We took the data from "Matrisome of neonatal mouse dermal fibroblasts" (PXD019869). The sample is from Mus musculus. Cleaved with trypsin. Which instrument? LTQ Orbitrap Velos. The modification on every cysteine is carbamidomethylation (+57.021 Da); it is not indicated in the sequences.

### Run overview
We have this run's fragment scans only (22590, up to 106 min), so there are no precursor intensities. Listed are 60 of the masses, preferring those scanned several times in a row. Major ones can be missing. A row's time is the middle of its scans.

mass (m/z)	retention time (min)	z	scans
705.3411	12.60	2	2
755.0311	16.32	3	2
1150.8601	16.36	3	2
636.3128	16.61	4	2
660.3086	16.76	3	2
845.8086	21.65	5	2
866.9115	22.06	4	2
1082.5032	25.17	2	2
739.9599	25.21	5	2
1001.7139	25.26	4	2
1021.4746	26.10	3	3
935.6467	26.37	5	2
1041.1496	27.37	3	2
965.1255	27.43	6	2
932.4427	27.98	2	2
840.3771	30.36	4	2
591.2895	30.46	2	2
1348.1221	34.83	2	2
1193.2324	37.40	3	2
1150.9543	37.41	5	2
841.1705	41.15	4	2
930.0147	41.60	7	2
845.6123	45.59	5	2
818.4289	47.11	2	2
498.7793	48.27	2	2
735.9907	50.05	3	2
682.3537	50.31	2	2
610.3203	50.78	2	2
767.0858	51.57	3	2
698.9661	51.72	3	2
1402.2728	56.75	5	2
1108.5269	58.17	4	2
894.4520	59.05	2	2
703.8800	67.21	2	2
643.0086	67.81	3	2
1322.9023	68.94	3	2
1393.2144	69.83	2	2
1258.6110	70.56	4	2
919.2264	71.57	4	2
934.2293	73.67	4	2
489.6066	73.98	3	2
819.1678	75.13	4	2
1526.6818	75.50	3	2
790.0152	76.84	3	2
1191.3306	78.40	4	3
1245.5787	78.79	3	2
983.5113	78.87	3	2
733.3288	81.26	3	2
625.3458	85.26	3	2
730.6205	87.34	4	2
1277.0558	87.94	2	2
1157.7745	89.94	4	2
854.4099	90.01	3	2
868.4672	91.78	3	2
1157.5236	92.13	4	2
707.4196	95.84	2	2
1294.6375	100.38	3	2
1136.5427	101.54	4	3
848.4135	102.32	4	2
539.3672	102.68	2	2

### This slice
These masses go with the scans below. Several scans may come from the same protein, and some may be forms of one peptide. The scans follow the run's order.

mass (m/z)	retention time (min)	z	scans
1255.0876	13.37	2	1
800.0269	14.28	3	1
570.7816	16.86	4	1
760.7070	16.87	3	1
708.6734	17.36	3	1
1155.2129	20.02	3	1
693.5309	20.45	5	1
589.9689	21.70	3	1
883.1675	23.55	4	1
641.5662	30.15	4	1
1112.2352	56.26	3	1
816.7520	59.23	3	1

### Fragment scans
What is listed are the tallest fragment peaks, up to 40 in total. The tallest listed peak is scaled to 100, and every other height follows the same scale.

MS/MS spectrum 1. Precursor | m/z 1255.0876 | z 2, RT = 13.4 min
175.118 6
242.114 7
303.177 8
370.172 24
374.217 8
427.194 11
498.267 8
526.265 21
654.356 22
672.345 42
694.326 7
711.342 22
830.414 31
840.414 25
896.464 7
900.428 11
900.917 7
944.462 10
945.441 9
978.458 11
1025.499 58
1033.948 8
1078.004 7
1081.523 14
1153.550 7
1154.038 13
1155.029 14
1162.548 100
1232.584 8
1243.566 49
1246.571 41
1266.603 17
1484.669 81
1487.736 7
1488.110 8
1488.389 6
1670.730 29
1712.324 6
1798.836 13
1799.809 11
Potential peptides: {"GQP(+15.99)GAQGVKGEP(+15.99)GAP(+15.99)GENGTP(+15.99)GQAGAR": "likely, 70%"}
Source protein: Collagen alpha-2(I) chain (Col1a2, Q01149), if the peptide is right
Fragment matches:
175.118 6 y1
242.114 7 int(QP(+15.99))
303.177 8 y3
370.172 24 int(QP(+15.99)GA)
374.217 8 y4
427.194 11 b5
498.267 8 none
526.265 21 int(P(+15.99)GAQGV)
654.356 22 none
672.345 42 y7
694.326 7 b8-NH3
711.342 22 b8
830.414 31 y9
840.414 25 none
896.464 7 b10
900.428 11 none
900.917 7 none
944.462 10 y10
945.441 9 none
978.458 11 none
1025.499 58 b11
1033.948 8 none
1078.004 7 none
1081.523 14 none
1153.550 7 y25-H2O 2+
1154.038 13 y25-NH3 2+
1155.029 14 none
1162.548 100 y25 2+
1232.584 8 none
1243.566 49 y13
1246.571 41 precursor-NH3 2+
1266.603 17 b14
1484.669 81 y16
1487.736 7 none
1488.110 8 none
1488.389 6 none
1670.730 29 y18
1712.324 6 none
1798.836 13 y19
1799.809 11 none

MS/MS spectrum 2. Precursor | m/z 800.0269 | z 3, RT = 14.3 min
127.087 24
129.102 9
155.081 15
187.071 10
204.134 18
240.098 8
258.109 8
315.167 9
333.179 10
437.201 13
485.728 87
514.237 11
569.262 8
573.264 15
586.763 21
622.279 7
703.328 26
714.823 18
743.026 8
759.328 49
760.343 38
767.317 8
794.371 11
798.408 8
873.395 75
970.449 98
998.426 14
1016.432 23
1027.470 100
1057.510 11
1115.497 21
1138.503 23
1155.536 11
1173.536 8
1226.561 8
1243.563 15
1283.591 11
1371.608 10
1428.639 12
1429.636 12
Potential peptides: {"GESGNKGEP(+15.99)GSVGAQGPP(+15.99)GPSGEEGK": "likely, 70%"}
Source protein: Collagen alpha-2(I) chain (Col1a2, Q01149), if the peptide is right
Fragment matches:
127.087 24 int(GP-CO)
129.102 9 y1-H2O
155.081 15 int(GP)
187.071 10 b2
204.134 18 y2
240.098 8 int(P(+15.99)GS-H2O)
258.109 8 int(P(+15.99)GS)
315.167 9 y3-H2O
333.179 10 y3
437.201 13 y9 2+
485.728 87 y10 2+
514.237 11 y11 2+
569.262 8 y12-H2O 2+
573.264 15 b6
586.763 21 b13 2+
622.279 7 b14 2+
703.328 26 y7
714.823 18 b16 2+
743.026 8 none
759.328 49 b8
760.343 38 y8
767.317 8 none
794.371 11 none
798.408 8 none
873.395 75 y9
970.449 98 y10
998.426 14 b11-H2O
1016.432 23 b11
1027.470 100 y11
1057.510 11 none
1115.497 21 b12
1138.503 23 y12-NH3
1155.536 11 y12
1173.536 8 none
1226.561 8 y13
1243.563 15 b14
1283.591 11 y14
1371.608 10 b15
1428.639 12 b16
1429.636 12 b16 13C

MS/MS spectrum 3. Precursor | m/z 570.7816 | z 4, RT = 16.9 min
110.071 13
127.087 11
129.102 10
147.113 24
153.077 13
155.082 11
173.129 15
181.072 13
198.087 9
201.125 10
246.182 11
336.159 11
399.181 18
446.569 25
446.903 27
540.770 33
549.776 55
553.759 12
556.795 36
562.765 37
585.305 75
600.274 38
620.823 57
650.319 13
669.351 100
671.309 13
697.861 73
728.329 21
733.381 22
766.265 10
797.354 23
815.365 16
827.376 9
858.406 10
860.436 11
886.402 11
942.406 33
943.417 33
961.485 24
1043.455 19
Potential peptides: {"RGSP(+15.99)GEAGSAGPAGPP(+15.99)GLRGSP(+15.99)GSR": "long shot, 30%"}
Source protein: Collagen alpha-2(I) chain (Col1a2, Q01149), if the peptide is right
Fragment matches:
110.071 13 none
127.087 11 int(GP-CO)
129.102 10 none
147.113 24 none
153.077 13 none
155.082 11 int(GP)
173.129 15 none
181.072 13 none
198.087 9 none
201.125 10 none
246.182 11 none
336.159 11 b7 2+
399.181 18 b9-H2O 2+
446.569 25 y14 3+
446.903 27 y14 3+ 13C
540.770 33 none
549.776 55 none
553.759 12 none
556.795 36 y11 2+
562.765 37 none
585.305 75 y12 2+
600.274 38 b6
620.823 57 y13 2+
650.319 13 none
669.351 100 y14 2+
671.309 13 b7
697.861 73 y15 2+
728.329 21 b8
733.381 22 y16 2+
766.265 10 none
797.354 23 b9-H2O
815.365 16 b9
827.376 9 none
858.406 10 a10
860.436 11 none
886.402 11 b10
942.406 33 none
943.417 33 b11
961.485 24 none
1043.455 19 none

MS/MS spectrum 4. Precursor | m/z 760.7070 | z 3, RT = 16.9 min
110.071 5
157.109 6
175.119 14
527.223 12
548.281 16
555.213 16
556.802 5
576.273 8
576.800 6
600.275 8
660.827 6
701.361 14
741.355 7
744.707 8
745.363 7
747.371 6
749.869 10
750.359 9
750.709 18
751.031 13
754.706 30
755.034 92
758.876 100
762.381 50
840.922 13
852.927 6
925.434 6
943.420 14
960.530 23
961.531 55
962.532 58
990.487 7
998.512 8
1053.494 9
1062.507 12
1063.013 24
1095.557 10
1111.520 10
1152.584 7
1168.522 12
Potential peptides: {"RGSP(+15.99)GEAGSAGPAGPP(+15.99)GLRGSP(+15.99)GSR": "toss-up, 40%"}
Source protein: Collagen alpha-2(I) chain (Col1a2, Q01149), if the peptide is right
Fragment matches:
110.071 5 none
157.109 6 y1-H2O
175.119 14 y1
527.223 12 none
548.281 16 y11-NH3 2+
555.213 16 none
556.802 5 y11 2+
576.273 8 y6
576.800 6 y12-NH3 2+
600.275 8 b6
660.827 6 y14-NH3 2+
701.361 14 none
741.355 7 none
744.707 8 none
745.363 7 none
747.371 6 none
749.869 10 none
750.359 9 none
750.709 18 none
751.031 13 none
754.706 30 precursor-H2O 3+
755.034 92 precursor-NH3 3+
758.876 100 none
762.381 50 none
840.922 13 y19 2+
852.927 6 b19 2+
925.434 6 y21-NH3 2+
943.420 14 b11
960.530 23 none
961.531 55 none
962.532 58 none
990.487 7 y22 2+
998.512 8 y10-NH3
1053.494 9 b24 2+
1062.507 12 y24 2+
1063.013 24 y24 2+ 13C
1095.557 10 y11-NH3
1111.520 10 b13
1152.584 7 y12-NH3
1168.522 12 b14

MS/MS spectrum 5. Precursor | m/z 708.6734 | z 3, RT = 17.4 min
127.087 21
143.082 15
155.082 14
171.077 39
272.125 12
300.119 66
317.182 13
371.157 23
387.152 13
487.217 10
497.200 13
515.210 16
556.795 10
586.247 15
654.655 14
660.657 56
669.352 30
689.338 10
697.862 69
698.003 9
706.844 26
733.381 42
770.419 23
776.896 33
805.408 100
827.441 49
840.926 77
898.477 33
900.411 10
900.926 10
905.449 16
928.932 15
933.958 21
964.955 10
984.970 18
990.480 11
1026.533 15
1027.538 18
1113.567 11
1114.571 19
Potential peptides: {"GSP(+15.99)GEAGSAGPAGPP(+15.99)GLRGSP(+15.99)GSR": "long shot, 35%"}
Source protein: Collagen alpha-2(I) chain (Col1a2, Q01149), if the peptide is right
Fragment matches:
127.087 21 int(GP-CO)
143.082 15 int(P(+15.99)G-CO)
155.082 14 int(GP)
171.077 39 int(P(+15.99)G)
272.125 12 none
300.119 66 int(P(+15.99)GE)
317.182 13 none
371.157 23 int(P(+15.99)GEA)
387.152 13 int(SP(+15.99)GE)
487.217 10 a6
497.200 13 b6-H2O
515.210 16 b6
556.795 10 y11 2+
586.247 15 none
654.655 14 none
660.657 56 y22 3+
669.352 30 y14 2+
689.338 10 none
697.862 69 y15 2+
698.003 9 none
706.844 26 none
733.381 42 y16 2+
770.419 23 none
776.896 33 y17 2+
805.408 100 y18 2+
827.441 49 none
840.926 77 y19 2+
898.477 33 none
900.411 10 none
900.926 10 none
905.449 16 y20 2+
928.932 15 none
933.958 21 y21 2+
964.955 10 none
984.970 18 none
990.480 11 y22 2+
1026.533 15 none
1027.538 18 none
1113.567 11 none
1114.571 19 none

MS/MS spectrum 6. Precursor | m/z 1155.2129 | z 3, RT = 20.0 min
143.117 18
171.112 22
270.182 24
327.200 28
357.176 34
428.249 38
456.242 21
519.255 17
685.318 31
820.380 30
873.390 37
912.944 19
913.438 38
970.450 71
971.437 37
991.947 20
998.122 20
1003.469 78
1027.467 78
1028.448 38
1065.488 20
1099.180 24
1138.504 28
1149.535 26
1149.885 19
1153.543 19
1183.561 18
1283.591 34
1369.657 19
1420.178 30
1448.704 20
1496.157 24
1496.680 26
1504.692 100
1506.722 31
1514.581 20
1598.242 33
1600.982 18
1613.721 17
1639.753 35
Potential peptides: {"GLVGEP(+15.99)GPAGSKGESGNKGEP(+15.99)GSVGAQGPP(+15.99)GPSGEEGK": "long shot, 30%"}
Source protein: Collagen alpha-2(I) chain (Col1a2, Q01149), if the peptide is right
Fragment matches:
143.117 18 a2
171.112 22 b2
270.182 24 b3
327.200 28 b4
357.176 34 int(P(+15.99)GSV)
428.249 38 a5
456.242 21 b5
519.255 17 none
685.318 31 y7-H2O
820.380 30 y18 2+
873.390 37 y9
912.944 19 b20 2+
913.438 38 b20 2+ 13C
970.450 71 y10
971.437 37 none
991.947 20 none
998.122 20 none
1003.469 78 none
1027.467 78 y11
1028.448 38 none
1065.488 20 y35 3+
1099.180 24 none
1138.504 28 y12-NH3
1149.535 26 precursor-NH3 3+
1149.885 19 none
1153.543 19 none
1183.561 18 none
1283.591 34 y14
1369.657 19 none
1420.178 30 none
1448.704 20 none
1496.157 24 y33-NH3 2+
1496.680 26 none
1504.692 100 y33 2+
1506.722 31 none
1514.581 20 none
1598.242 33 none
1600.982 18 none
1613.721 17 none
1639.753 35 y18

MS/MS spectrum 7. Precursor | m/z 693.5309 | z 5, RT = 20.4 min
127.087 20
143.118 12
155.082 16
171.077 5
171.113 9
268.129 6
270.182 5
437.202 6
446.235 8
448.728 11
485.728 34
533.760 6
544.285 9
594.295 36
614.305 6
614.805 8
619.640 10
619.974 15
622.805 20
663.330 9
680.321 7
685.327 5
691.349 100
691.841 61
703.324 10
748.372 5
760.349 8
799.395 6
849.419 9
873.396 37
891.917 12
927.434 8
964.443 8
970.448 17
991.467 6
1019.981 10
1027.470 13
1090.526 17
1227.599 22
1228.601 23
Potential peptides: {"GLVGEP(+15.99)GPAGSKGESGNKGEP(+15.99)GSVGAQGPP(+15.99)GPSGEEGK": "long shot, 25%"}
Source protein: Collagen alpha-2(I) chain (Col1a2, Q01149), if the peptide is right
Fragment matches:
127.087 20 none
143.118 12 a2
155.082 16 none
171.077 5 none
171.113 9 b2
268.129 6 int(P(+15.99)GP)
270.182 5 b3
437.202 6 y9 2+
446.235 8 none
448.728 11 none
485.728 34 y10 2+
533.760 6 none
544.285 9 none
594.295 36 none
614.305 6 none
614.805 8 none
619.640 10 none
619.974 15 none
622.805 20 none
663.330 9 none
680.321 7 none
685.327 5 none
691.349 100 none
691.841 61 none
703.324 10 y7
748.372 5 none
760.349 8 y8
799.395 6 none
849.419 9 none
873.396 37 y9
891.917 12 none
927.434 8 none
964.443 8 none
970.448 17 y10
991.467 6 none
1019.981 10 none
1027.470 13 y11
1090.526 17 none
1227.599 22 none
1228.601 23 none

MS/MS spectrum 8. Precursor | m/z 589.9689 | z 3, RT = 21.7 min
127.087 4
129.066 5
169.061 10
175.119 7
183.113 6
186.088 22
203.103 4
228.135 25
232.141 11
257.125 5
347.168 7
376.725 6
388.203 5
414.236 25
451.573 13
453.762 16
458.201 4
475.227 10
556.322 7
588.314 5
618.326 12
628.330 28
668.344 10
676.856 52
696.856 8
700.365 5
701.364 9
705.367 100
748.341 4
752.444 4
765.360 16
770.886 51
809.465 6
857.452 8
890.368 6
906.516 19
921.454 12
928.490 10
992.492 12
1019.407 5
Potential peptides: {"AGVMGPP(+15.99)GNRGSTGPAGIR": "very likely, 85%", "AGVMGPPGNRGSTGP(+15.99)AGIR": "long shot, 5%"}
Source protein: Collagen alpha-2(I) chain (Col1a2, Q01149)
Fragment matches (best match):
127.087 4 none
129.066 5 b2
169.061 10 none
175.119 7 y1
183.113 6 none
186.088 22 none
203.103 4 none
228.135 25 b3
232.141 11 none
257.125 5 none
347.168 7 none
376.725 6 none
388.203 5 none
414.236 25 none
451.573 13 none
453.762 16 none
458.201 4 none
475.227 10 none
556.322 7 none
588.314 5 none
618.326 12 none
628.330 28 y13 2+
668.344 10 y14-NH3 2+
676.856 52 y14 2+
696.856 8 y15-NH3 2+
700.365 5 none
701.364 9 none
705.367 100 y15 2+
748.341 4 none
752.444 4 none
765.360 16 none
770.886 51 y16 2+
809.465 6 none
857.452 8 none
890.368 6 none
906.516 19 none
921.454 12 none
928.490 10 none
992.492 12 none
1019.407 5 none

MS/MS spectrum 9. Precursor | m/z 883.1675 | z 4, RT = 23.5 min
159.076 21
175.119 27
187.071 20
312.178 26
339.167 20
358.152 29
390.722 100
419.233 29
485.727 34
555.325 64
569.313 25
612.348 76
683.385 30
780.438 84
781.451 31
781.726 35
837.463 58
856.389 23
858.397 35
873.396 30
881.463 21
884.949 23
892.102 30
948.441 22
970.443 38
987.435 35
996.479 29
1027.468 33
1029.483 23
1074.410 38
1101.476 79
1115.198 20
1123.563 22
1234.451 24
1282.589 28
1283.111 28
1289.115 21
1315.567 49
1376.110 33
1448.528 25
Potential peptides: {"GEP(+15.99)GSVGAQGPP(+15.99)GPSGEEGKRGSP(+15.99)GEAGSAGPAGPP(+15.99)GLR": "long shot, 30%"}
Source protein: Collagen alpha-2(I) chain (Col1a2, Q01149), if the peptide is right
Fragment matches:
159.076 21 a2
175.119 27 y1
187.071 20 b2
312.178 26 none
339.167 20 int(AGPP(+15.99))
358.152 29 none
390.722 100 y8 2+
419.233 29 y9 2+
485.727 34 none
555.325 64 y5
569.313 25 none
612.348 76 y6
683.385 30 y7
780.438 84 y8
781.451 31 none
781.726 35 none
837.463 58 y9
856.389 23 b10
858.397 35 none
873.396 30 none
881.463 21 none
884.949 23 none
892.102 30 y29 3+
948.441 22 none
970.443 38 none
987.435 35 none
996.479 29 y33 3+
1027.468 33 none
1029.483 23 none
1074.410 38 none
1101.476 79 none
1115.198 20 y37 3+
1123.563 22 none
1234.451 24 none
1282.589 28 none
1283.111 28 none
1289.115 21 y28 2+
1315.567 49 none
1376.110 33 none
1448.528 25 none

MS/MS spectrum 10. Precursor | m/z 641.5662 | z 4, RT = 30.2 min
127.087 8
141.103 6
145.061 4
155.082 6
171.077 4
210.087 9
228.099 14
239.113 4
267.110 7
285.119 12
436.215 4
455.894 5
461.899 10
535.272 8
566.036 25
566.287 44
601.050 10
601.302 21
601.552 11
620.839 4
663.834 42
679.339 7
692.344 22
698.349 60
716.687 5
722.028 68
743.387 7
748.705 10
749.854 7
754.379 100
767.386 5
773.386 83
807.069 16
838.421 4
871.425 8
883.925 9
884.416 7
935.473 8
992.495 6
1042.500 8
Potential peptides: {"GSTGPAGIRGPNGDAGRP(+15.99)GEP(+15.99)GLMGPR": "long shot, 30%"}
Source protein: Collagen alpha-2(I) chain (Col1a2, Q01149), if the peptide is right
Fragment matches:
127.087 8 int(GP-CO)
141.103 6 none
145.061 4 b2
155.082 6 int(GP)
171.077 4 int(P(+15.99)G)
210.087 9 none
228.099 14 b3-H2O
239.113 4 none
267.110 7 none
285.119 12 b4-H2O
436.215 4 none
455.894 5 none
461.899 10 none
535.272 8 none
566.036 25 none
566.287 44 none
601.050 10 none
601.302 21 none
601.552 11 none
620.839 4 none
663.834 42 y13 2+
679.339 7 y20 3+
692.344 22 none
698.349 60 y21 3+
716.687 5 none
722.028 68 y22 3+
743.387 7 y7
748.705 10 none
749.854 7 y15 2+
754.379 100 y23 3+
767.386 5 none
773.386 83 y24 3+
807.069 16 y25 3+
838.421 4 none
871.425 8 none
883.925 9 y18 2+
884.416 7 none
935.473 8 none
992.495 6 none
1042.500 8 y10

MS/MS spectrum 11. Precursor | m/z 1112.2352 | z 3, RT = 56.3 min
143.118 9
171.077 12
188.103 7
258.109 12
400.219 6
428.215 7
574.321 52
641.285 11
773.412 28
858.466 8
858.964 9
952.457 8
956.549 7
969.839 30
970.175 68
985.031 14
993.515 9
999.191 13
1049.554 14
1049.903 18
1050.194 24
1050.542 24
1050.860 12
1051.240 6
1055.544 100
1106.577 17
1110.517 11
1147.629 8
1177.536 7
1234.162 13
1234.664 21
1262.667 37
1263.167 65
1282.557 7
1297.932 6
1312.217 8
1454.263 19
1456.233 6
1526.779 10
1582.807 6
Potential peptides: {"GLP(+15.99)GSP(+15.99)GNVGPSGKEGPVGLP(+15.99)GIDGRP(+15.99)GPIGPAGPR": "long shot, 30%"}
Source protein: Collagen alpha-2(I) chain (Col1a2, Q01149), if the peptide is right
Fragment matches:
143.118 9 a2
171.077 12 none
188.103 7 none
258.109 12 int(P(+15.99)GS)
400.219 6 a5
428.215 7 b5
574.321 52 y12 2+
641.285 11 none
773.412 28 y16 2+
858.466 8 y18 2+
858.964 9 y18 2+ 13C
952.457 8 none
956.549 7 none
969.839 30 none
970.175 68 none
985.031 14 y21 2+
993.515 9 none
999.191 13 none
1049.554 14 y22 2+
1049.903 18 none
1050.194 24 none
1050.542 24 none
1050.860 12 none
1051.240 6 none
1055.544 100 y34 3+
1106.577 17 precursor-NH3 3+
1110.517 11 none
1147.629 8 y12
1177.536 7 none
1234.162 13 y26 2+
1234.664 21 y26 2+ 13C
1262.667 37 y13
1263.167 65 none
1282.557 7 none
1297.932 6 none
1312.217 8 y28 2+
1454.263 19 y31 2+
1456.233 6 none
1526.779 10 none
1582.807 6 y34 2+

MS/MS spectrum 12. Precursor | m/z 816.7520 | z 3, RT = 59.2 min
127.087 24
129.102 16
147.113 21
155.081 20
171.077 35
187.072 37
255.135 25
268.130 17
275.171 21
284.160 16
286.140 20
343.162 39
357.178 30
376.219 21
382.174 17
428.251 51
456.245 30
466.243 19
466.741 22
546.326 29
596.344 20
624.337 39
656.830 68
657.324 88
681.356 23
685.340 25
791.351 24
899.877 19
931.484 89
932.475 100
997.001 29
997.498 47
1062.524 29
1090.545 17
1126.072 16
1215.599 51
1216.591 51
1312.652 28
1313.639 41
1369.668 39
Potential peptides: {"GEVGLP(+15.99)GLSGPVGPP(+15.99)GNP(+15.99)GTNGLTGAK": "long shot, 35%"}
Source protein: Collagen alpha-2(I) chain (Col1a2, Q01149), if the peptide is right
Fragment matches:
127.087 24 int(GP-CO)
129.102 16 y1-H2O
147.113 21 y1
155.081 20 int(GP)
171.077 35 int(P(+15.99)G)
187.072 37 b2
255.135 25 none
268.130 17 b3-H2O
275.171 21 y3
284.160 16 int(GLP(+15.99))
286.140 20 b3
343.162 39 b4
357.178 30 none
376.219 21 y4
382.174 17 int(PP(+15.99)GN)
428.251 51 a5
456.245 30 b5
466.243 19 y10 2+
466.741 22 y10 2+ 13C
546.326 29 y6
596.344 20 none
624.337 39 none
656.830 68 y14 2+
657.324 88 none
681.356 23 none
685.340 25 y15 2+
791.351 24 none
899.877 19 none
931.484 89 y10
932.475 100 none
997.001 29 y22 2+
997.498 47 y22 2+ 13C
1062.524 29 none
1090.545 17 none
1126.072 16 none
1215.599 51 y13
1216.591 51 y13 13C
1312.652 28 y14
1313.639 41 none
1369.668 39 y15

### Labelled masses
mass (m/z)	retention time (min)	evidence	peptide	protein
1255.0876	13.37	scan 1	GQP(+15.99)GAQGVKGEP(+15.99)GAP(+15.99)GENGTP(+15.99)GQAGAR (uncertain)	Col1a2, if the peptide is right
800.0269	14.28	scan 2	GESGNKGEP(+15.99)GSVGAQGPP(+15.99)GPSGEEGK (uncertain)	Col1a2, if the peptide is right
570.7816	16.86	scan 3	RGSP(+15.99)GEAGSAGPAGPP(+15.99)GLRGSP(+15.99)GSR (only a guess)	Col1a2, if the peptide is right
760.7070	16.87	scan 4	RGSP(+15.99)GEAGSAGPAGPP(+15.99)GLRGSP(+15.99)GSR (only a guess)	Col1a2, if the peptide is right
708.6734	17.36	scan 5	GSP(+15.99)GEAGSAGPAGPP(+15.99)GLRGSP(+15.99)GSR (only a guess)	Col1a2, if the peptide is right
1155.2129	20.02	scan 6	GLVGEP(+15.99)GPAGSKGESGNKGEP(+15.99)GSVGAQGPP(+15.99)GPSGEEGK (only a guess)	Col1a2, if the peptide is right
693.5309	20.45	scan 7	GLVGEP(+15.99)GPAGSKGESGNKGEP(+15.99)GSVGAQGPP(+15.99)GPSGEEGK (only a guess)	Col1a2, if the peptide is right
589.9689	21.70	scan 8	AGVMGPP(+15.99)GNRGSTGPAGIR (site uncertain)	Col1a2
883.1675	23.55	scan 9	GEP(+15.99)GSVGAQGPP(+15.99)GPSGEEGKRGSP(+15.99)GEAGSAGPAGPP(+15.99)GLR (only a guess)	Col1a2, if the peptide is right
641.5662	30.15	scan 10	GSTGPAGIRGPNGDAGRP(+15.99)GEP(+15.99)GLMGPR (only a guess)	Col1a2, if the peptide is right
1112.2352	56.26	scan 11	GLP(+15.99)GSP(+15.99)GNVGPSGKEGPVGLP(+15.99)GIDGRP(+15.99)GPIGPAGPR (only a guess)	Col1a2, if the peptide is right
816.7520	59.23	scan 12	GEVGLP(+15.99)GLSGPVGPP(+15.99)GNP(+15.99)GTNGLTGAK (only a guess)	Col1a2, if the peptide is right